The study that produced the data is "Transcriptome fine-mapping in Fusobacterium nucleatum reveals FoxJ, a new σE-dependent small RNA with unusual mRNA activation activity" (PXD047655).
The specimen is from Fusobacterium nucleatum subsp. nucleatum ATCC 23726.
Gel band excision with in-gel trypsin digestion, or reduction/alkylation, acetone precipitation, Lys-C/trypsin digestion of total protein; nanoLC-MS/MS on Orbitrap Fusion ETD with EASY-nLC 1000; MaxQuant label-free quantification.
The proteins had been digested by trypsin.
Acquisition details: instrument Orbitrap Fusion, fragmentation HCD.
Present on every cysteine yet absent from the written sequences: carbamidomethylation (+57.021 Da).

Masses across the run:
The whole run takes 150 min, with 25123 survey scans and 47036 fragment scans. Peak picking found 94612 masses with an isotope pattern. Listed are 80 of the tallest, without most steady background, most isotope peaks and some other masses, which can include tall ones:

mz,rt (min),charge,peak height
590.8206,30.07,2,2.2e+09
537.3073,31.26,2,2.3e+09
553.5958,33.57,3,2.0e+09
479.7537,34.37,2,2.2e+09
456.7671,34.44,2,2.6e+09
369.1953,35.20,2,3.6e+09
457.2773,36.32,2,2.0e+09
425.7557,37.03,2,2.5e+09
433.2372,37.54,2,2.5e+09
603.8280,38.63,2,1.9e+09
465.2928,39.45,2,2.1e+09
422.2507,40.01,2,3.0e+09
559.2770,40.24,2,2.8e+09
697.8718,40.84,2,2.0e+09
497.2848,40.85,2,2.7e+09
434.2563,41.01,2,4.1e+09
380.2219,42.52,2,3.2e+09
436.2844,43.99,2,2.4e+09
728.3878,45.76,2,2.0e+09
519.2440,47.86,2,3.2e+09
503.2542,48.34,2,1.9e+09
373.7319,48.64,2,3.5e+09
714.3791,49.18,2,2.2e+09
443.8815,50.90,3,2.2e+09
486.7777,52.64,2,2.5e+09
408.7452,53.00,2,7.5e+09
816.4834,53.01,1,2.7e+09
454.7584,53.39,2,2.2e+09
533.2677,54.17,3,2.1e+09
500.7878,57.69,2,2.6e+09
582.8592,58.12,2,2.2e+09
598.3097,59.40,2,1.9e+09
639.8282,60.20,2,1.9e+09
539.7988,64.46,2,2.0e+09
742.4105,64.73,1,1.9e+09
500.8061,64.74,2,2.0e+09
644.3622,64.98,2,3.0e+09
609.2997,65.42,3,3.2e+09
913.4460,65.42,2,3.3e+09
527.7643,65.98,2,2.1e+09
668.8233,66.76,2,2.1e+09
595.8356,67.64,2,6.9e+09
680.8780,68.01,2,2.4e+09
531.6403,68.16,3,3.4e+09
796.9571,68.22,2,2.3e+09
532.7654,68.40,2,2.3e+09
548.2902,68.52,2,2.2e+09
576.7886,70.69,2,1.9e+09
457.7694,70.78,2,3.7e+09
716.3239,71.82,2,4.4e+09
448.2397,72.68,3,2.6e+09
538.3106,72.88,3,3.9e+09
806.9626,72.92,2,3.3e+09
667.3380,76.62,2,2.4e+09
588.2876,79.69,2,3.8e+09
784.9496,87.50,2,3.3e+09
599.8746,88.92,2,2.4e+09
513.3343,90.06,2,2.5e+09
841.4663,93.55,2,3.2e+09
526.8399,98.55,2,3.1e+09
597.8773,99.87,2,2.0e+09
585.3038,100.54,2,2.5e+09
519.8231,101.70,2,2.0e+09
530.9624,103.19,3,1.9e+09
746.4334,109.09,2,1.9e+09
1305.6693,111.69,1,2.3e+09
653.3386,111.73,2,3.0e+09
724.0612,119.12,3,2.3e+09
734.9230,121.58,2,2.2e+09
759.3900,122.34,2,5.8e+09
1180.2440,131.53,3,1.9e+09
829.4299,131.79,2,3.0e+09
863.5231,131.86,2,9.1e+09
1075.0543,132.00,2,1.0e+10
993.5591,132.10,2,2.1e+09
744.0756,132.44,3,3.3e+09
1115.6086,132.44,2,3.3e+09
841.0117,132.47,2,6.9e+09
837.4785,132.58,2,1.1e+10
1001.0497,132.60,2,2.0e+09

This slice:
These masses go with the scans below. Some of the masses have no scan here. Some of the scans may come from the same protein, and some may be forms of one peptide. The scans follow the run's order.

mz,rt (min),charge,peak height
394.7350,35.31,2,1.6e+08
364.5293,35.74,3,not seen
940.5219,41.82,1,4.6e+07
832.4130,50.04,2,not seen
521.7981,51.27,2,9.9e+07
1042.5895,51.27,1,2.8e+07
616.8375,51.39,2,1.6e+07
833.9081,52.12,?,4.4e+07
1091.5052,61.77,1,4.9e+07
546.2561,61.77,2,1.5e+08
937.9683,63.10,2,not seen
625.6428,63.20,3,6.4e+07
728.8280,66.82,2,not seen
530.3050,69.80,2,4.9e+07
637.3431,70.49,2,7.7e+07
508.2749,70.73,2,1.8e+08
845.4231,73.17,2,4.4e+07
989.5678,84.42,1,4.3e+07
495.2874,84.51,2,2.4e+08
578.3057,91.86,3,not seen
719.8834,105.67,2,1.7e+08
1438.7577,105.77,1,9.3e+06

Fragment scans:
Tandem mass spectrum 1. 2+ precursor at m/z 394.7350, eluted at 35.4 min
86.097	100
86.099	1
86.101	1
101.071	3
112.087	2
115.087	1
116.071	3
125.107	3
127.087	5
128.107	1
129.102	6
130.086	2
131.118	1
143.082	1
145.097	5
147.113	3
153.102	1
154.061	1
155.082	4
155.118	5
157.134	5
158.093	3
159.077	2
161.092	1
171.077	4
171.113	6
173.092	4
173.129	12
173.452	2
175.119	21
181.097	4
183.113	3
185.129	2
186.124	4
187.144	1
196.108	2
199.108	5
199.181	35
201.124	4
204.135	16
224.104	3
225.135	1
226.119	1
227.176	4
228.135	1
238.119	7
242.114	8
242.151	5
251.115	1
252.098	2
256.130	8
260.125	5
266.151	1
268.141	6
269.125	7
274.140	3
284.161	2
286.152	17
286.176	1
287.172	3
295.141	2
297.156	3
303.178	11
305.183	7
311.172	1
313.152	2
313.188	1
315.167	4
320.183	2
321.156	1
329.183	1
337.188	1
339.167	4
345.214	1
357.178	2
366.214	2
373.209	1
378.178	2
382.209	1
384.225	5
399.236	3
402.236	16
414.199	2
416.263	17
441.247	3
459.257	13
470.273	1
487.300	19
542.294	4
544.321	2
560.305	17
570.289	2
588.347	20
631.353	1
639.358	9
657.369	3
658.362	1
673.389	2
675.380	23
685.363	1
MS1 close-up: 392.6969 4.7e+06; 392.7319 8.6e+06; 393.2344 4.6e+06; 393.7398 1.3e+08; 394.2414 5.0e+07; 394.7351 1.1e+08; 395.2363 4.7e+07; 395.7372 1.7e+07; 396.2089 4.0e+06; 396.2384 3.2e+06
Likeliest peptide: LSTALQR [low, 50%]; or LSTAIQR [low, 50%]
From: Elongation factor G (fusA, D5REM4)
Fragment matches (best match): 86.10: imm(L/I); 101.07: imm(Q); 112.09: imm(R-NH3); 145.10: internal-TA-CO; 155.08: internal-TA-H2O; 157.13: internal-AL-CO; 158.09: y(1)-NH3; 173.09: internal-TA; 173.13: a(2); 175.12: y(1); 183.11: b(2)-H2O; 185.13: internal-AL; 201.12: b(2); 242.11: internal-STA-H2O; 242.15: internal-LQ; 260.13: internal-STA; 284.16: b(3)-H2O; 286.15: y(2)-NH3; 286.18: internal-TAL; 303.18: y(2); 313.19: internal-ALQ; 345.21: a(4); 373.21: b(4); 399.24: y(3)-NH3; 416.26: y(3); 470.27: y(4)-NH3; 487.30: y(4); 588.35: y(5); 657.37: y(6)-H2O; 675.38: y(6)
Probably mixed in: LITGPTGK, 2+, precursor 393.74. Ions: 147.11: y(1); 204.14: y(2); 227.18: b(2); 305.18: y(3); 402.24: y(4); 459.26: y(5); 560.31: y(6); 673.39: y(7)

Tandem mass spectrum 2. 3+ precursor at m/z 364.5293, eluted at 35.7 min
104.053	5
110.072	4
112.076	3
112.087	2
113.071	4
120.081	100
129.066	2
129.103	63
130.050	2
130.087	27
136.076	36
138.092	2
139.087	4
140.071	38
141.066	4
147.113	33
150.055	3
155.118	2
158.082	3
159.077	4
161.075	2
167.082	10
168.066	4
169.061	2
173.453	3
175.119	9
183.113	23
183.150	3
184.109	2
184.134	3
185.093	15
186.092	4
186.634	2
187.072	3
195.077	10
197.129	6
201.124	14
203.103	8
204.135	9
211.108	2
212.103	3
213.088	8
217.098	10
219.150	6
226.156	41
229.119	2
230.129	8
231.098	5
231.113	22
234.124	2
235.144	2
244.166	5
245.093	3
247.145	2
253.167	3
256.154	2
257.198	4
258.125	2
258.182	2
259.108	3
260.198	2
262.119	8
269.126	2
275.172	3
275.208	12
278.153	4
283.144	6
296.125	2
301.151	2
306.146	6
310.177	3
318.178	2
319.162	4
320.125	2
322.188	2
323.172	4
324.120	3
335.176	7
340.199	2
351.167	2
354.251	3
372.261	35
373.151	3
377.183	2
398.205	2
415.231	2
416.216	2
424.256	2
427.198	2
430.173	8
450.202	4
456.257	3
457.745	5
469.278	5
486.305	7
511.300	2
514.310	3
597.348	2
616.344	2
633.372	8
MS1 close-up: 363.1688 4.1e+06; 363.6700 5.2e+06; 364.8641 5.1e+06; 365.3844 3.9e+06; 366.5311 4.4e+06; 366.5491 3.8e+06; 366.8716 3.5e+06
Likeliest peptide: ETEVFNPKK [very high, 99%]
From: Elongation factor G (fusA, D5REM4)
Fragment matches: 120.08: imm(F); 129.10: y(1)-H2O; 130.09: y(1)-NH3; 147.11: y(1); 186.63: y(3)++; 203.10: a(2); 213.09: b(2)-H2O; 231.10: b(2); 235.14: y(4)-NH3++; 257.20: y(2)-H2O; 258.18: y(2)-NH3; 275.21: y(2); 340.20: internal-NPK; 354.25: y(3)-H2O; 372.26: y(3); 469.28: y(4)-NH3; 486.31: y(4); 616.34: y(5)-NH3; 633.37: y(5)

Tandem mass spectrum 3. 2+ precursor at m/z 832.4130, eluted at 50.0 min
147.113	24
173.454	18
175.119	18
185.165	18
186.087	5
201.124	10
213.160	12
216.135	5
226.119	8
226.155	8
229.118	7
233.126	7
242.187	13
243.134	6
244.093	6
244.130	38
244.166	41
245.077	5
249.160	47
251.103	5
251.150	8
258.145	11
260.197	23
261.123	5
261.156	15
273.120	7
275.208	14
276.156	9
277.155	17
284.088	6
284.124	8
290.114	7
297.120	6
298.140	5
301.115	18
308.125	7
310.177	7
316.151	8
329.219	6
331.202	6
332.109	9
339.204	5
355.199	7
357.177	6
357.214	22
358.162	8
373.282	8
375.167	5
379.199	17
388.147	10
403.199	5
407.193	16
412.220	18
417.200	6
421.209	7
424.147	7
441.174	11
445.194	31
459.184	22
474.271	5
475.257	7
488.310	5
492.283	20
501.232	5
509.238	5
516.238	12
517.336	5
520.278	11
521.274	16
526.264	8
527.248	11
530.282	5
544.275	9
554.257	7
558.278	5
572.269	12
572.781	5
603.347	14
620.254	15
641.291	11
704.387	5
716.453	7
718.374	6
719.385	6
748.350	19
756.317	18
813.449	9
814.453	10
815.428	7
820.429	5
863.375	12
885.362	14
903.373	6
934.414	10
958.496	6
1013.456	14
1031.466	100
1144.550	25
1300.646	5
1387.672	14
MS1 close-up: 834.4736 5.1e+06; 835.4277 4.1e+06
Likeliest peptide: IYSGVLPADKNDDEK [very high, 99%]
From: Elongation factor G (fusA, D5REM4)
Fragment matches: 147.11: y(1); 226.12: internal-SGV-H2O; 244.13: internal-SGV; 249.16: a(2); 258.15: y(2)-H2O; 276.16: y(2); 277.16: b(2); 284.12: internal-PAD; 290.11: internal-YSG-H2O; 308.13: internal-YSG; 357.21: internal-SGVL; 403.20: b(4)-H2O; 407.19: internal-YSGV; 412.22: internal-PADK; 421.21: b(4); 492.28: a(5); 516.24: y(9)++; 520.28: b(5); 526.26: internal-PADKN; 572.78: y(10)++; 620.25: y(5); 641.29: internal-PADKND; 748.35: y(6); 863.38: y(7); 934.41: y(8); 1013.46: y(9)-H2O; 1031.47: y(9); 1144.55: y(10); 1300.65: y(12); 1387.67: y(13)

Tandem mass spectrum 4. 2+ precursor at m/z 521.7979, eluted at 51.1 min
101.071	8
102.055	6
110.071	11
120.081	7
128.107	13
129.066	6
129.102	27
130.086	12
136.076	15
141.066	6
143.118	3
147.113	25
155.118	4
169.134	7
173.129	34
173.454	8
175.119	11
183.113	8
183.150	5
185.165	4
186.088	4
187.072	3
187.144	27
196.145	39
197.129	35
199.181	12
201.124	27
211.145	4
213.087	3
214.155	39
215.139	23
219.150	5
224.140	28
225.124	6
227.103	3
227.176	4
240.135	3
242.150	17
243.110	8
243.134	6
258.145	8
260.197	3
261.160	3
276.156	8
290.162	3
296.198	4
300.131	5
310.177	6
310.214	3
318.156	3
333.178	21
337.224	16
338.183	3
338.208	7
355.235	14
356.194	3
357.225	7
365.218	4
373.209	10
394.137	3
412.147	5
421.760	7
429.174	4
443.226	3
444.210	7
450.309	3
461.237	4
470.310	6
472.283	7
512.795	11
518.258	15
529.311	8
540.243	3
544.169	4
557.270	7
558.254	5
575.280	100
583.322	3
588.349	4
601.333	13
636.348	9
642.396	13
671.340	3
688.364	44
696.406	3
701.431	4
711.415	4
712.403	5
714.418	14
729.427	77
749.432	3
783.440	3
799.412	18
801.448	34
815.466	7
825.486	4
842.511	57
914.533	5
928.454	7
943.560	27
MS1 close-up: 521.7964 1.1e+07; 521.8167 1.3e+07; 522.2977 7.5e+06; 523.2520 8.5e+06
Likeliest peptide: QLLIGGQGEK [very high, 99%]
From: Elongation factor G (fusA, D5REM4)
Fragment matches: 101.07: a(1); 102.06: imm(E); 129.10: y(1)-H2O; 130.09: y(1)-NH3; 147.11: y(1); 214.16: a(2); 224.14: b(2)-H2O; 225.12: b(2)-NH3; 242.15: b(2); 243.11: internal-GGQ; 258.15: y(2)-H2O; 276.16: y(2); 300.13: internal-GGQG; 333.18: y(3); 337.22: b(3)-H2O; 338.21: b(3)-NH3; 355.24: b(3); 356.19: internal-IGGQ; 443.23: y(4)-H2O; 444.21: y(4)-NH3; 450.31: b(4)-H2O; 461.24: y(4); 512.80: prec-H2O++; 518.26: y(5); 557.27: y(6)-H2O; 558.25: y(6)-NH3; 575.28: y(6); 671.34: y(7)-NH3; 688.36: y(7); 749.43: b(8)-H2O; 783.44: y(8)-H2O; 801.45: y(8); 914.53: y(9)
Probably mixed in: VTISLRPEK, 2+, precursor 521.82. Ions: 201.12: b(2); 373.21: y(3); 529.31: y(4); 642.40: y(5); 729.43: y(6); 842.51: y(7); 943.56: y(8)

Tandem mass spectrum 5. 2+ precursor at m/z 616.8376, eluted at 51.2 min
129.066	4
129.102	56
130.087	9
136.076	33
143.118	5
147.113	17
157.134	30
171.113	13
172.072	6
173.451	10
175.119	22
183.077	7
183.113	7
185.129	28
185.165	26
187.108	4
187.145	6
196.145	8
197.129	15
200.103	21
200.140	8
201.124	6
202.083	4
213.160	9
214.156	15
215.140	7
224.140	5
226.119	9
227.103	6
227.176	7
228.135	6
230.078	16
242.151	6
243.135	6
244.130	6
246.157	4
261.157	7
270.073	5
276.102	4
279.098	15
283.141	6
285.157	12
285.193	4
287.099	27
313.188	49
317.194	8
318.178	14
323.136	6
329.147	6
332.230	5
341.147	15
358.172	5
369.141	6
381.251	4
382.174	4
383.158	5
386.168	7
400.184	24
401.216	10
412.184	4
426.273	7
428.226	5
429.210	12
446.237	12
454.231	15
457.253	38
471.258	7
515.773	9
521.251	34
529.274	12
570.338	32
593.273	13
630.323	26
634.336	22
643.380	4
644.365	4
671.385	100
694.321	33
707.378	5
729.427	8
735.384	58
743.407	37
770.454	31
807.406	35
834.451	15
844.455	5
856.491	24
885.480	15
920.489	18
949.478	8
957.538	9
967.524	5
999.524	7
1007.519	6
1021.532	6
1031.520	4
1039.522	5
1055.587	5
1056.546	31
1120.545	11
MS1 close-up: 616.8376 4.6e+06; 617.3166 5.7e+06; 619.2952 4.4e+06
Likeliest peptide: IAQIITM[+15.9949]QGNK [low, 50%]; or IAQILTM[+15.9949]QGNK [low, 50%]
From: Elongation factor G (fusA, D5REM4)
Fragment matches (best match): 129.10: y(1)-H2O; 130.09: y(1)-NH3; 147.11: y(1); 157.13: a(2); 185.13: b(2); 244.13: y(2)-NH3; 261.16: y(2); 285.19: a(3); 313.19: b(3); 318.18: y(3); 426.27: b(4); 428.23: y(4)-H2O; 429.21: y(4)-NH3; 446.24: y(4); 515.77: y(9)-H2O++; 529.27: y(5)-CH4SO; 593.27: y(5); 630.32: y(6)-CH4SO; 694.32: y(6); 743.41: y(7)-CH4SO; 807.41: y(7); 856.49: y(8)-CH4SO; 920.49: y(8); 1031.52: y(9)-NH3; 1055.59: y(10)-CH4SO
Probably mixed in: IGNDVTLGM[+15.9949]AAR, 2+, precursor 617.32. Ions: 171.11: b(2); 175.12: y(1); 246.16: y(2); 285.16: b(3); 317.19: y(3); 400.18: b(4); 521.25: y(5); 634.34: y(6); 735.38: y(7); 834.45: y(8); 949.48: y(9); 1120.55: y(11)

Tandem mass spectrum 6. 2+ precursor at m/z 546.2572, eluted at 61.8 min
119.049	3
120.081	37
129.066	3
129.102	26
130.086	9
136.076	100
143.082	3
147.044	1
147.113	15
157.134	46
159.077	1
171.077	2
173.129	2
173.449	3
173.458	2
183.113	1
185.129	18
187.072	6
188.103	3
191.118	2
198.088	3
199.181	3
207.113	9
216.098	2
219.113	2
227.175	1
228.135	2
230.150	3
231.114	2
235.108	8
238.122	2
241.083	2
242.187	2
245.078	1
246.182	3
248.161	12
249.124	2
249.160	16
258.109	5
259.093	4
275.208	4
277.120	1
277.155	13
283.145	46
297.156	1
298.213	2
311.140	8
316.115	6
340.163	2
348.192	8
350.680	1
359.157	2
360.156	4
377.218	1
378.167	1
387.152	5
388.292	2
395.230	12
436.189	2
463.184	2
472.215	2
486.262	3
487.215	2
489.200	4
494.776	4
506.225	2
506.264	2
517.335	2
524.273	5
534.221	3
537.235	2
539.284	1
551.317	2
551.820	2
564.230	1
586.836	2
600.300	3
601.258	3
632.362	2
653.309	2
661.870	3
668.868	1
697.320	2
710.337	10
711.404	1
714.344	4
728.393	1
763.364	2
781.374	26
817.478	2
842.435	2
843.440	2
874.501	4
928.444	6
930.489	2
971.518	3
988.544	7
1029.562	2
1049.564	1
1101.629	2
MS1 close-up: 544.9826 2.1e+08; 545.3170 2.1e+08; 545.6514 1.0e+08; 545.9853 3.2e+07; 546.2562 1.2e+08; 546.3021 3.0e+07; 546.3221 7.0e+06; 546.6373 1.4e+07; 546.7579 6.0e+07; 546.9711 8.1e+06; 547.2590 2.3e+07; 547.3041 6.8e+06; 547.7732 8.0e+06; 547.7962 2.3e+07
Likeliest peptide: YFAGEEFTK [very high, 99%]
From: Elongation factor G (fusA, D5REM4)
Fragment matches: 120.08: imm(F); 129.07: internal-AG; 129.10: y(1)-H2O; 130.09: y(1)-NH3; 136.08: imm(Y); 147.11: y(1); 159.08: internal-GE-CO; 187.07: internal-GE; 191.12: internal-FA-CO; 219.11: internal-FA; 230.15: y(2)-H2O; 231.11: internal-FT-H2O; 241.08: internal-EE-H2O; 248.16: y(2); 249.12: internal-FT; 258.11: internal-AGE; 259.09: internal-EE; 277.12: internal-EF; 283.15: a(2); 311.14: b(2); 316.12: internal-GEE; 360.16: internal-EFT-H2O; 377.22: y(3)-H2O; 378.17: internal-EFT; 387.15: internal-AGEE; 395.23: y(3); 463.18: internal-GEEF; 506.26: y(4)-H2O; 524.27: y(4); 653.31: y(5); 710.34: y(6); 763.36: y(7)-H2O; 781.37: y(7); 928.44: y(8)
Probably mixed in: ALLYAINGGKDELKK, 3+, precursor 544.98. Ions: 185.13: b(2); 275.21: y(2); 298.21: b(3); 388.29: y(3); 517.34: y(4); 632.36: y(5); 817.48: y(7); 874.50: y(8); 988.54: y(9); 1101.63: y(10)

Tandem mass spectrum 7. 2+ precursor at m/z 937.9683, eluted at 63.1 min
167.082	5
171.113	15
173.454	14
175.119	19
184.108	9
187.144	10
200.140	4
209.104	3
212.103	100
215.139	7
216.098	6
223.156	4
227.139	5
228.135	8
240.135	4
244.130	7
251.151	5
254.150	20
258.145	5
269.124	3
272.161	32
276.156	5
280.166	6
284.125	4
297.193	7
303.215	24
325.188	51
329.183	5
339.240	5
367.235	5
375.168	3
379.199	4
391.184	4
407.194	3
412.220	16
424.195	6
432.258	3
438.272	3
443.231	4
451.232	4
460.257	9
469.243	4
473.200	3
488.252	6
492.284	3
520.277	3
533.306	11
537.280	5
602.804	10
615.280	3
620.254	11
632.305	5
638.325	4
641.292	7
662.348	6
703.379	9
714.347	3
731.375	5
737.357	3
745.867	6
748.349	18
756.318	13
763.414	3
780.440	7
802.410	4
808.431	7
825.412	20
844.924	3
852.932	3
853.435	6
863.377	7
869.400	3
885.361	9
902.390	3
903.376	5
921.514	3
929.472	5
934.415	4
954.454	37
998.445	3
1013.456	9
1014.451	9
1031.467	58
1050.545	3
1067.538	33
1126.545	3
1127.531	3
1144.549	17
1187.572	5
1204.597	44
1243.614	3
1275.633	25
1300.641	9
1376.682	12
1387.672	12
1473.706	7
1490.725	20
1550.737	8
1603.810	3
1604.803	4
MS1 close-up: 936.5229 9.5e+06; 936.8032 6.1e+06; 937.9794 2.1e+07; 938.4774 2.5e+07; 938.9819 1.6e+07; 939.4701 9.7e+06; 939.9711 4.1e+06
Compared with scan 3, this peptide measures about 211.11 Da heavier. The peaks in common include scan 3's y(5), y(6), y(7), y(8), y(9), y(10), y(12) and y(13). Moved by the same mass: scan 3's b(4) to 632.31 (b(6) here), b(5) to 731.38 (b(7) here).
Likeliest peptide: PNIYSGVLPADKNDDEK [high, 90%]
From: Elongation factor G (fusA, D5REM4)
Fragment matches: 184.11: a(2); 212.10: b(2); 244.13: internal-SGV; 258.15: y(2)-H2O; 276.16: y(2); 284.13: internal-PAD; 297.19: a(3); 325.19: b(3); 367.24: internal-GVLP; 391.18: y(3); 407.19: internal-YSGV; 412.22: internal-PADK; 460.26: a(4); 473.20: internal-DKND; 488.25: b(4); 615.28: b(6)-NH3; 620.25: y(5); 632.31: b(6); 641.29: internal-PADKND; 703.38: a(7); 714.35: b(7)-NH3; 731.38: b(7); 748.35: y(6); 863.38: y(7); 934.42: y(8); 1013.46: y(9)-H2O; 1014.45: y(9)-H2O M+1; 1031.47: y(9); 1126.55: y(10)-H2O; 1127.53: y(10)-NH3; 1144.55: y(10); 1243.61: y(11); 1300.64: y(12); 1387.67: y(13); 1550.74: y(14)

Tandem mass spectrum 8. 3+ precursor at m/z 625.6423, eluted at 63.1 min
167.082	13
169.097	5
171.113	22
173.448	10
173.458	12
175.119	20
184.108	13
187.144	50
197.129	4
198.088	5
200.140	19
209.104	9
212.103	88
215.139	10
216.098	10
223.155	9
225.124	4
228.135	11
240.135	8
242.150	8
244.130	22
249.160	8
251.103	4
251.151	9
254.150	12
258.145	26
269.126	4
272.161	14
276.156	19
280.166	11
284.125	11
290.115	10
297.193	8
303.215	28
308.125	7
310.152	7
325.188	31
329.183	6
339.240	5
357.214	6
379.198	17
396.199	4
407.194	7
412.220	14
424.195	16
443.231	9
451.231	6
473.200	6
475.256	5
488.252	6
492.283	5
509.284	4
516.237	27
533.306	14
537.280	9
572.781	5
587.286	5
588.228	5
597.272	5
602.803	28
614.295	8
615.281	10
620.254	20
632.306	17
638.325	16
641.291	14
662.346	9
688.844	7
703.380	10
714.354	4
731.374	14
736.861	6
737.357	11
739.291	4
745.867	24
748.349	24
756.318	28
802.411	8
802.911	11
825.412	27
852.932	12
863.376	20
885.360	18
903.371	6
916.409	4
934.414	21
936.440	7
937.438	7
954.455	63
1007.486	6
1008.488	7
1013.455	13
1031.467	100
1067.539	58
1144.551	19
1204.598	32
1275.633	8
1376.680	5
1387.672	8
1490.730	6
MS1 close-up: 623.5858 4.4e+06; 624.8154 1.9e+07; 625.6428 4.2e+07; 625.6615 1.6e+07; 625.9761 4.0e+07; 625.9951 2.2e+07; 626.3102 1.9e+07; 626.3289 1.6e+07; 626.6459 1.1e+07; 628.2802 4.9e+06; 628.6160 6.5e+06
Same neutral mass as scan 7, in a different charge state and at about the same time. The peaks in common include that scan's y(2), y(5), y(6), y(7), y(8), y(9), y(10) and y(13).
Likeliest peptide: PNIYSGVLPADKNDDEK [very high, 99%]
From: Elongation factor G (fusA, D5REM4)
Fragment matches: 184.11: a(2); 212.10: b(2); 244.13: internal-SGV; 258.15: y(2)-H2O; 276.16: y(2); 284.13: internal-PAD; 290.12: internal-YSG-H2O; 297.19: a(3); 308.13: internal-YSG; 325.19: b(3); 357.21: internal-SGVL; 407.19: internal-YSGV; 412.22: internal-PADK; 473.20: internal-DKND; 488.25: b(4); 516.24: y(9)++; 572.78: y(10)++; 614.30: b(6)-H2O; 615.28: b(6)-NH3; 620.25: y(5); 632.31: b(6); 641.29: internal-PADKND; 703.38: a(7); 714.35: b(7)-NH3; 731.37: b(7); 748.35: y(6); 863.38: y(7); 916.41: y(8)-H2O; 934.41: y(8); 1013.46: y(9)-H2O; 1031.47: y(9); 1144.55: y(10); 1387.67: y(13)

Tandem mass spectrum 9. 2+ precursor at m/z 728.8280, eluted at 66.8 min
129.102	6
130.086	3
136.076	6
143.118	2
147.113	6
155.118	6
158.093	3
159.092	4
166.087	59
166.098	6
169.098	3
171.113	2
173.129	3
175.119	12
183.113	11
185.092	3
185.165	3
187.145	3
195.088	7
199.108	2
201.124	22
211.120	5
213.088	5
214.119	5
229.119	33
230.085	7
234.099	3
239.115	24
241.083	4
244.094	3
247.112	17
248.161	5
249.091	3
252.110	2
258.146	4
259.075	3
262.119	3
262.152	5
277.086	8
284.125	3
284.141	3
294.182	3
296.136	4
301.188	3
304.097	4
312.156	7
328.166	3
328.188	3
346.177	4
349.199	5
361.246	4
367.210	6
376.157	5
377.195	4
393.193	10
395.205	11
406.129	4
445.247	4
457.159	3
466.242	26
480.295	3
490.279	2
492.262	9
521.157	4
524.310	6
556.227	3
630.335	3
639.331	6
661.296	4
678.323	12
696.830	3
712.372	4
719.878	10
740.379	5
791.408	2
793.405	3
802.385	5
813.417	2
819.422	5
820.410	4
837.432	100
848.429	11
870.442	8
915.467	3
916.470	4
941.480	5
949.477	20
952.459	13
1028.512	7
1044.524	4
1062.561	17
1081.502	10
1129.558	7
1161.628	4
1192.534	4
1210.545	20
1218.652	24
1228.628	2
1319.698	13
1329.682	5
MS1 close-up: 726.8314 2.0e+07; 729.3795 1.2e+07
Likeliest peptide: VM[+15.9949]EEDPTFVMSR [very high, 99%]
From: Elongation factor G (fusA, D5REM4)
Fragment matches: 158.09: y(1)-NH3; 175.12: y(1); 183.11: b(2)-CH4SO; 247.11: b(2); 262.15: y(2); 312.16: b(3)-CH4SO; 328.17: internal-PTF-H2O; 346.18: internal-PTF; 376.16: b(3); 393.19: y(3); 406.13: internal-M[+15.9949]EE; 445.25: internal-PTFV; 492.26: y(4); 521.16: internal-M[+15.9949]EED; 556.23: b(5)-CH4SO; 639.33: y(5); 696.83: prec-CH4SO++; 740.38: y(6); 819.42: y(7)-H2O; 820.41: y(7)-NH3; 837.43: y(7); 952.46: y(8); 1081.50: y(9); 1192.53: y(10)-H2O; 1210.55: y(10)

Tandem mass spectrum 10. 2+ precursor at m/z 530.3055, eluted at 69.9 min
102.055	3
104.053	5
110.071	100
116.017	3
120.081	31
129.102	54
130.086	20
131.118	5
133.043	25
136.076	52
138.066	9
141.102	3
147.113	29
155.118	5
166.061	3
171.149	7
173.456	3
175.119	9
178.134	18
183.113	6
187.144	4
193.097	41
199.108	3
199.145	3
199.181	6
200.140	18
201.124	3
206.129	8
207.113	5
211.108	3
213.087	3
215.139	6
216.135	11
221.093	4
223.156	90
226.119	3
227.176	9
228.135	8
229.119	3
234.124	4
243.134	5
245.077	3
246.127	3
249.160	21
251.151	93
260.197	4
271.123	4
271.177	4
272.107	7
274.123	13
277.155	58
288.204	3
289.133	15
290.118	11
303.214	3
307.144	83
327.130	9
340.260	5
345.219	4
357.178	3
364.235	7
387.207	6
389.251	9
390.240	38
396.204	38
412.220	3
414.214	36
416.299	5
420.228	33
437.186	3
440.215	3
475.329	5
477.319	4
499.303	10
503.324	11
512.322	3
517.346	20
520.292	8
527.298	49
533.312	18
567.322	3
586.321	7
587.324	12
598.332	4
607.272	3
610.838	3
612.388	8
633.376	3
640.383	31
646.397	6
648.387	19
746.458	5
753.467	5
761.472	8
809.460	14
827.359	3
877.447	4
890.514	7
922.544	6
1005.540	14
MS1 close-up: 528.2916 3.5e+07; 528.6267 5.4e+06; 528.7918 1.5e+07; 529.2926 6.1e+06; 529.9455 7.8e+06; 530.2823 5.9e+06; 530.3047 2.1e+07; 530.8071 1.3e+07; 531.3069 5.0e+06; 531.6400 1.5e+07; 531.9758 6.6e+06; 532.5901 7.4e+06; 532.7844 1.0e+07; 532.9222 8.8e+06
Likeliest peptide: HLYIILCK [very high, 99%]
From: Elongation factor G (fusA, D5REM4)
Fragment matches: 110.07: imm(H); 129.10: y(1)-H2O; 130.09: y(1)-NH3; 133.04: imm(C(cam)); 136.08: imm(Y); 147.11: y(1); 199.18: internal-II-CO; 223.16: a(2); 227.18: internal-II; 246.13: internal-LC-CO; 249.16: internal-LY-CO; 251.15: b(2); 274.12: internal-LC; 277.16: internal-LY; 289.13: y(2)-H2O; 290.12: y(2)-NH3; 307.14: y(2); 340.26: internal-IIL; 387.21: internal-ILC; 390.24: internal-LYI; 396.20: b(3)-H2O; 414.21: b(3); 420.23: y(3); 499.30: a(4); 503.32: internal-LYII; 527.30: b(4); 533.31: y(4); 612.39: a(5); 640.38: b(5); 646.40: y(5); 753.47: b(6); 809.46: y(6); 922.54: y(7)
Probably mixed in: GYFSKDELMTLRK, 3+, precursor 529.95. Ions: 221.09: b(2); 303.21: y(2); 416.30: y(3); 517.35: y(4); 648.39: y(5); 761.47: y(6); 827.36: b(7); 890.51: y(7); 1005.54: y(8)

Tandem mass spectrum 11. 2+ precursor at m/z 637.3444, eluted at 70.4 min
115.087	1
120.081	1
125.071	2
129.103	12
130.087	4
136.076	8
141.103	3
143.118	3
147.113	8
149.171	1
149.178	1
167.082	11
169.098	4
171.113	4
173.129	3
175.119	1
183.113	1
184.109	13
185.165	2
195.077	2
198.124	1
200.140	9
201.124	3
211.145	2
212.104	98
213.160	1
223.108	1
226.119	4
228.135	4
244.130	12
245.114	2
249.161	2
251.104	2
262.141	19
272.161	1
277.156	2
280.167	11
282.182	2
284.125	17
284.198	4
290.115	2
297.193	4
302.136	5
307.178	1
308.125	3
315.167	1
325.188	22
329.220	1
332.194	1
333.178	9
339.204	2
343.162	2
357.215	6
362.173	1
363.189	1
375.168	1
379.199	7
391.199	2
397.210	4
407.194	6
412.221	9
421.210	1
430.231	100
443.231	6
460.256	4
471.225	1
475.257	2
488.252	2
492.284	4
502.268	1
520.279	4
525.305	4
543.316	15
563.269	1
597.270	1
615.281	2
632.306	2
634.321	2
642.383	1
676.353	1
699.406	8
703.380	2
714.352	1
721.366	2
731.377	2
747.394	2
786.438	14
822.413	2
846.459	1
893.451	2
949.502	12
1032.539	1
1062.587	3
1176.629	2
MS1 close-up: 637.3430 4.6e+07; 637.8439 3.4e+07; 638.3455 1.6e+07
Relative to scan 8, this peptide measures about 601.23 Da lighter. Shared peaks include that scan's b(2), b(3), b(4), b(6) and b(7). Shifted by that mass: that scan's y(6) to 147.11 (y(1) here), y(7) to 262.14 (y(2) here), y(8) to 333.18 (y(3) here), y(9) to 430.23 (y(4) here), y(10) to 543.32 (y(5) here).
Likeliest peptide: PNIYSGVLPADK [very high, 99%]
From: Elongation factor G (fusA, D5REM4)
Fragment matches: 129.10: y(1)-H2O; 130.09: y(1)-NH3; 136.08: imm(Y); 141.10: internal-PA-CO; 147.11: y(1); 169.10: internal-PA; 184.11: a(2); 185.17: internal-VL-CO; 195.08: b(2)-NH3; 200.14: internal-NI-CO; 211.15: internal-LP; 212.10: b(2); 213.16: internal-VL; 223.11: internal-YS-CO; 228.14: internal-NI; 244.13: y(2)-H2O; 245.11: y(2)-NH3; 249.16: internal-IY-CO; 251.10: internal-YS; 262.14: y(2); 277.16: internal-IY; 282.18: internal-LPA; 284.13: internal-PAD; 290.12: internal-YSG-H2O; 297.19: a(3); 307.18: b(3)-H2O; 308.13: internal-YSG; 315.17: y(3)-H2O; 325.19: b(3); 333.18: y(3); 357.22: internal-SGVL; 391.20: internal-NIY; 397.21: internal-LPAD; 407.19: internal-YSGV; 412.22: y(4)-H2O; 421.21: internal-IYSG; 430.23: y(4); 460.26: a(4); 471.23: b(4)-NH3; 475.26: y(9)++; 488.25: b(4); 525.31: y(5)-H2O; 543.32: y(5); 615.28: b(6)-NH3; 632.31: b(6); 642.38: y(6); 699.41: y(7); 703.38: a(7); 714.35: b(7)-NH3; 731.38: b(7); 786.44: y(8); 949.50: y(9); 1062.59: y(10); 1176.63: y(11)

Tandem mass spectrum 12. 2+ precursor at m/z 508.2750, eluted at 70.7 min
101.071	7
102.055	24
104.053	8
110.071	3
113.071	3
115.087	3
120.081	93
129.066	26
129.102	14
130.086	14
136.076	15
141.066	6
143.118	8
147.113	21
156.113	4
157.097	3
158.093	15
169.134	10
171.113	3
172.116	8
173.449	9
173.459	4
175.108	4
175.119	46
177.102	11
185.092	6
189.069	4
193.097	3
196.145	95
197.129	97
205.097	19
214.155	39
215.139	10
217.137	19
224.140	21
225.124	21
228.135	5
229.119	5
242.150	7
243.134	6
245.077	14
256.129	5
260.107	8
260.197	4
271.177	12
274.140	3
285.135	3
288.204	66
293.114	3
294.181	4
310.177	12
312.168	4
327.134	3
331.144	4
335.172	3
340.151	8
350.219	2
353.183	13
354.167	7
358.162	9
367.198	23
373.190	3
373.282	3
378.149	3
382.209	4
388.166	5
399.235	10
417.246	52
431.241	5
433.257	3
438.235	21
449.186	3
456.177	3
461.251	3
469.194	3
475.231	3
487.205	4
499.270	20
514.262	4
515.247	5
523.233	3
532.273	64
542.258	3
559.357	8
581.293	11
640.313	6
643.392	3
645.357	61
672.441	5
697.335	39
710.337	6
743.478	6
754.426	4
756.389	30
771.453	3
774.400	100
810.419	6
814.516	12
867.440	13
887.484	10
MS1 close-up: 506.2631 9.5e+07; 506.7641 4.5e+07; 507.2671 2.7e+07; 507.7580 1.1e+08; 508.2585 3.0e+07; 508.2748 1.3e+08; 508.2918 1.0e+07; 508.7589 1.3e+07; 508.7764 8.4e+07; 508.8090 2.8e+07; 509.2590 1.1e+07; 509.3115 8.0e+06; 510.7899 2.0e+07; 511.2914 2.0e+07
Likeliest peptide: QIELDELR [very high, 99%]
From: Elongation factor G (fusA, D5REM4)
Fragment matches: 101.07: a(1); 102.06: imm(E); 158.09: y(1)-NH3; 175.12: y(1); 214.16: a(2); 215.14: internal-IE-CO; 224.14: b(2)-H2O; 225.12: b(2)-NH3; 229.12: internal-LD; 242.15: b(2); 243.13: internal-IE; 245.08: internal-DE; 271.18: y(2)-NH3; 288.20: y(2); 340.15: internal-ELD-H2O; 353.18: b(3)-H2O; 354.17: b(3)-NH3; 358.16: internal-ELD; 399.24: y(3)-H2O; 417.25: y(3); 487.21: internal-ELDE; 499.27: prec-H2O++; 514.26: y(4)-H2O; 515.25: y(4)-NH3; 532.27: y(4); 581.29: b(5)-H2O; 645.36: y(5); 710.34: b(6)-H2O; 756.39: y(6)-H2O; 774.40: y(6); 887.48: y(7)
Probably mixed in: FGIGMAAGYK, 2+, precursor 507.76. Ions: 147.11: y(1); 205.10: b(2); 310.18: y(2); 367.20: y(3); 438.24: y(4); 640.31: y(6); 697.34: y(7); 810.42: y(8); 867.44: y(9)

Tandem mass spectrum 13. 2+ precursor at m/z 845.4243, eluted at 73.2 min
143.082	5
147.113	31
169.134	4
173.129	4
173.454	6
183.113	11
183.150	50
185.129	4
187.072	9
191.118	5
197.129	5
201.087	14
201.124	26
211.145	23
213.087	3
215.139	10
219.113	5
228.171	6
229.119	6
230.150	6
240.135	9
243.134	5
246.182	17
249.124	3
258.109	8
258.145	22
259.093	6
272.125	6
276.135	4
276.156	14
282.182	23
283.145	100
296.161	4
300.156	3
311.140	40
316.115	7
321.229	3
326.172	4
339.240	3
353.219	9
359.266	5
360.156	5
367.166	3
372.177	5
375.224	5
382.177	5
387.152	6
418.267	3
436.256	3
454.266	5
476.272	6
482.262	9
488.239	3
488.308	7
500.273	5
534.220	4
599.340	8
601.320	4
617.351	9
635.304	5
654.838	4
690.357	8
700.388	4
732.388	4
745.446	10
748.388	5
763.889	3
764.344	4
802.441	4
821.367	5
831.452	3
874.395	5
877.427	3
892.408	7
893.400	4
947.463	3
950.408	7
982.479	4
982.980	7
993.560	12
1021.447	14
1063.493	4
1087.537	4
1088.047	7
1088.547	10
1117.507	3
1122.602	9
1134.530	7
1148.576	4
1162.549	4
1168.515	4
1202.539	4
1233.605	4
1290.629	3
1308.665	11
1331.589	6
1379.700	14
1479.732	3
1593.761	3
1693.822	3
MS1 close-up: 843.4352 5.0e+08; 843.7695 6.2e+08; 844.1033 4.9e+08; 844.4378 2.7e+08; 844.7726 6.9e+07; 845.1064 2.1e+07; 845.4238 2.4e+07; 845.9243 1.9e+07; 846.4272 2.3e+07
Against scan 6, the neutral mass is about 598.33 Da heavier. The peaks in common include scan 6's b(2) and y(1). Shifted by that mass: that scan's y(3) to 993.56 (y(8) here), y(4) to 1122.60 (y(9) here), y(6) to 1308.67 (y(11) here), y(7) to 1379.70 (y(12) here).
Likeliest peptide: YFAGEEFTKEEIVK [very high, 99%]
From: Elongation factor G (fusA, D5REM4)
Fragment matches: 147.11: y(1); 228.17: y(2)-H2O; 246.18: y(2); 258.11: internal-AGE; 276.14: internal-FAG; 283.15: a(2); 311.14: b(2); 316.12: internal-GEE; 359.27: y(3); 372.18: internal-EEI; 382.18: b(3); 387.15: internal-AGEE; 488.24: internal-TKEE; 488.31: y(4); 500.27: internal-KEEI; 599.34: y(5)-H2O; 617.35: y(5); 654.84: y(11)++; 690.36: y(12)++; 745.45: y(6); 763.89: y(13)++; 993.56: y(8); 1122.60: y(9); 1202.54: b(10); 1308.67: y(11); 1331.59: b(11); 1379.70: y(12)

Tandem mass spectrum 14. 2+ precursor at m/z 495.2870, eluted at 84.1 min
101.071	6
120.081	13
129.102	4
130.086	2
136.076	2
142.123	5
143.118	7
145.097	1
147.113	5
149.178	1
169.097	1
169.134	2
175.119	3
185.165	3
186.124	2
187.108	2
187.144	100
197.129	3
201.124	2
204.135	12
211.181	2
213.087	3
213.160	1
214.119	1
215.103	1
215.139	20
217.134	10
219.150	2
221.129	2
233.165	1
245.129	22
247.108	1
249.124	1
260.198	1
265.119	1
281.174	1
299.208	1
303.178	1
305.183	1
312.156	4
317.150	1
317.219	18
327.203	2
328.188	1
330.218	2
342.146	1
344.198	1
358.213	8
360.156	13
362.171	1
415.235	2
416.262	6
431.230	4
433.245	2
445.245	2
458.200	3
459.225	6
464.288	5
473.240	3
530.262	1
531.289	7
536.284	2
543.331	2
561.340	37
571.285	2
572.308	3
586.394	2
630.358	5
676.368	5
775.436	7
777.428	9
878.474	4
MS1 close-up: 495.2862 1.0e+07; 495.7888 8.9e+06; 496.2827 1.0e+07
Likeliest peptide: TLVDPFIGK [very high, 99%]
From: Elongation factor G (fusA, D5REM4)
Fragment matches: 120.08: imm(F); 129.10: y(1)-H2O; 130.09: y(1)-NH3; 147.11: y(1); 185.17: internal-LV-CO; 186.12: y(2)-H2O; 187.11: y(2)-NH3; 187.14: a(2); 197.13: b(2)-H2O; 204.14: y(2); 213.09: internal-DP; 213.16: internal-LV; 215.10: internal-VD; 215.14: b(2); 217.13: internal-PF-CO; 245.13: internal-PF; 281.17: y(5)++; 299.21: y(3)-H2O; 312.16: internal-VDP; 317.22: y(3); 328.19: internal-LVD; 358.21: internal-PFI; 360.16: internal-DPF; 415.24: internal-PFIG; 459.23: internal-VDPF; 464.29: y(4); 473.24: internal-DPFI; 561.34: y(5); 676.37: y(6); 775.44: y(7)

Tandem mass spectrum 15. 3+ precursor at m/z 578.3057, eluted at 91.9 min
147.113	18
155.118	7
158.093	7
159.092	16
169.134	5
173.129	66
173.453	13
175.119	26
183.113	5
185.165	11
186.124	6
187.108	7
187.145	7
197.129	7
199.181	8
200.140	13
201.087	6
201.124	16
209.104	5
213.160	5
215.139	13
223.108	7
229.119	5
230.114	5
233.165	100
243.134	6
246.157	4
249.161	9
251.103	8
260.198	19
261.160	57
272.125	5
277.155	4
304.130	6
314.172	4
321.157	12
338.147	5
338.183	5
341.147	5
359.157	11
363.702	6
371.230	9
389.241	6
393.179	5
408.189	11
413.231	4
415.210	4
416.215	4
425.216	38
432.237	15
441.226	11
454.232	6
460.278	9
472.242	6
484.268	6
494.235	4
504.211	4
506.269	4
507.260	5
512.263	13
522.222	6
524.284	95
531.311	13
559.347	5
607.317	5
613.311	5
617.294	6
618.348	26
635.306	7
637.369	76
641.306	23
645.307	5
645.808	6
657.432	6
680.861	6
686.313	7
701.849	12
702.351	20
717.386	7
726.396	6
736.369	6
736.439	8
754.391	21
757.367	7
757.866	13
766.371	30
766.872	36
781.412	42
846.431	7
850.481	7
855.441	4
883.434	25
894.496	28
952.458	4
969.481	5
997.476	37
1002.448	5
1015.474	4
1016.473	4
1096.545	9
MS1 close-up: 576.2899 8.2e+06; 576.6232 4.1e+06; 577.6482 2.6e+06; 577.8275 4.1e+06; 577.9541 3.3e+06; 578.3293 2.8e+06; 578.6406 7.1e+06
Likeliest peptide: FGVHAELENVIVSYR [very high, 99%]
From: Elongation factor G (fusA, D5REM4)
Fragment matches: 158.09: y(1)-NH3; 175.12: y(1); 314.17: internal-AEL; 321.16: b(6)++; 338.15: internal-HAE; 338.18: y(2); 408.19: y(3)-NH3; 413.23: a(4); 425.22: y(3); 441.23: b(4); 484.27: a(5); 506.27: y(4)-H2O; 507.26: y(4)-NH3; 512.26: b(5); 524.28: y(4); 613.31: a(6); 637.37: y(5); 641.31: b(6); 726.40: a(7); 736.44: y(6); 754.39: b(7); 850.48: y(7); 855.44: a(8); 883.43: b(8); 969.48: a(9); 997.48: b(9); 1096.55: b(10)
Probably mixed in: SIELGRDDEWVWAR, 3+, precursor 577.95. Ions: 201.12: b(2); 246.16: y(2); 432.24: y(3); 717.39: y(5); 846.43: y(6); 1015.47: b(9)

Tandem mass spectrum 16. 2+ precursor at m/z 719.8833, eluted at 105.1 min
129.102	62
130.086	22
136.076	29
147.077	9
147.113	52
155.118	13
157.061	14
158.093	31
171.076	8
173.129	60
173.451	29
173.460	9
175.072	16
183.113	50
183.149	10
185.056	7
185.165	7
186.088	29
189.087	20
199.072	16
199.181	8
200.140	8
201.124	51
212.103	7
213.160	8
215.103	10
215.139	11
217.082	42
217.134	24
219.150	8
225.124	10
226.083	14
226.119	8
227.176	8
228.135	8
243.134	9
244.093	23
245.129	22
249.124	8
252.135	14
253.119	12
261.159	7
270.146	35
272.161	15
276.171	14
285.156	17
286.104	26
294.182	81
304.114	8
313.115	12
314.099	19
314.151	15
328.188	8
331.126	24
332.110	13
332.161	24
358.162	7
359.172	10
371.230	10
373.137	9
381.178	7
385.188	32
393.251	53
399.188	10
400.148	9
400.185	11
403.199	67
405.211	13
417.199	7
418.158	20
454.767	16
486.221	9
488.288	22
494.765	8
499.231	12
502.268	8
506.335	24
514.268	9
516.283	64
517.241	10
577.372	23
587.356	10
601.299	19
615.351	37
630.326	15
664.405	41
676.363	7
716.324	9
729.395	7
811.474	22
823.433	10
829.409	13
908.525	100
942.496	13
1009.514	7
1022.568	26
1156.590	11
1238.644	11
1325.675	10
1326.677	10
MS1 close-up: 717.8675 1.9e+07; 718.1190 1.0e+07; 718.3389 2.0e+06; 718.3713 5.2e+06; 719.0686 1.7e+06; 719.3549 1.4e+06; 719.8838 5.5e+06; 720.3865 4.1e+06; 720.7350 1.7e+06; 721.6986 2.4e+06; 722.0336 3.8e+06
Likeliest peptide: ISSENPFSAIVFK [very high, 99%]
From: Elongation factor G (fusA, D5REM4)
Fragment matches: 129.10: y(1)-H2O; 130.09: y(1)-NH3; 147.11: y(1); 173.13: a(2); 183.11: b(2)-H2O; 201.12: b(2); 270.15: b(3)-H2O; 272.16: internal-SAI; 276.17: y(2)-H2O; 286.10: internal-SSE-H2O; 294.18: y(2); 304.11: internal-SSE; 313.12: internal-SEN-H2O; 314.15: internal-PFS-H2O; 331.13: internal-SEN; 332.16: internal-PFS; 359.17: internal-NPF; 371.23: internal-SAIV; 393.25: y(3); 399.19: b(4)-H2O; 403.20: internal-PFSA; 417.20: b(4); 418.16: internal-SSEN; 454.77: y(8)++; 506.34: y(4); 516.28: internal-PFSAI; 577.37: y(5); 615.35: internal-PFSAIV; 664.41: y(6); 811.47: y(7); 908.53: y(8); 1022.57: y(9); 1238.64: y(11); 1325.68: y(12); 1326.68: y(12) M+1

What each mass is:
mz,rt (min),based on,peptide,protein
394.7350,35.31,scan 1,LSTALQR (I or L uncertain),fusA
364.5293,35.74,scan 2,ETEVFNPKK,fusA
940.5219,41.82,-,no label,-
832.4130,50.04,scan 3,IYSGVLPADKNDDEK,fusA
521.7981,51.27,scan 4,QLLIGGQGEK,fusA
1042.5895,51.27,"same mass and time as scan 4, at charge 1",QLLIGGQGEK,fusA
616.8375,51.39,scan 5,IAQIITM[+15.9949]QGNK (I or L uncertain),fusA
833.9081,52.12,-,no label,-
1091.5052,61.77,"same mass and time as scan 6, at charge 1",YFAGEEFTK,fusA
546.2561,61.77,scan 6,YFAGEEFTK,fusA
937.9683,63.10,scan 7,PNIYSGVLPADKNDDEK,fusA
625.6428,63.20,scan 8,PNIYSGVLPADKNDDEK,fusA
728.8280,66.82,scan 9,VM[+15.9949]EEDPTFVMSR,fusA
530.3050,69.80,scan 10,HLYIILCK,fusA
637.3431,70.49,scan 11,PNIYSGVLPADK,fusA
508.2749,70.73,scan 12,QIELDELR,fusA
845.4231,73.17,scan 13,YFAGEEFTKEEIVK,fusA
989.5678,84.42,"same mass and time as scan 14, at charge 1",TLVDPFIGK,fusA
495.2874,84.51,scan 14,TLVDPFIGK,fusA
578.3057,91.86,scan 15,FGVHAELENVIVSYR,fusA
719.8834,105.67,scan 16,ISSENPFSAIVFK,fusA
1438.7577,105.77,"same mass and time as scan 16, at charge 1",ISSENPFSAIVFK,fusA

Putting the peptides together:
- Scans 1, 2, 3, 4, 5, 6, 7, 8, 9, 10, 11, 12, 13, 14, 15 and 16: 15 peptides of Elongation factor G (fusA, D5REM4). These scans cover residues 225-238, 300-321, 335-343, 349-367, 403-438, 444-461 and 466-480 of its 690 residues.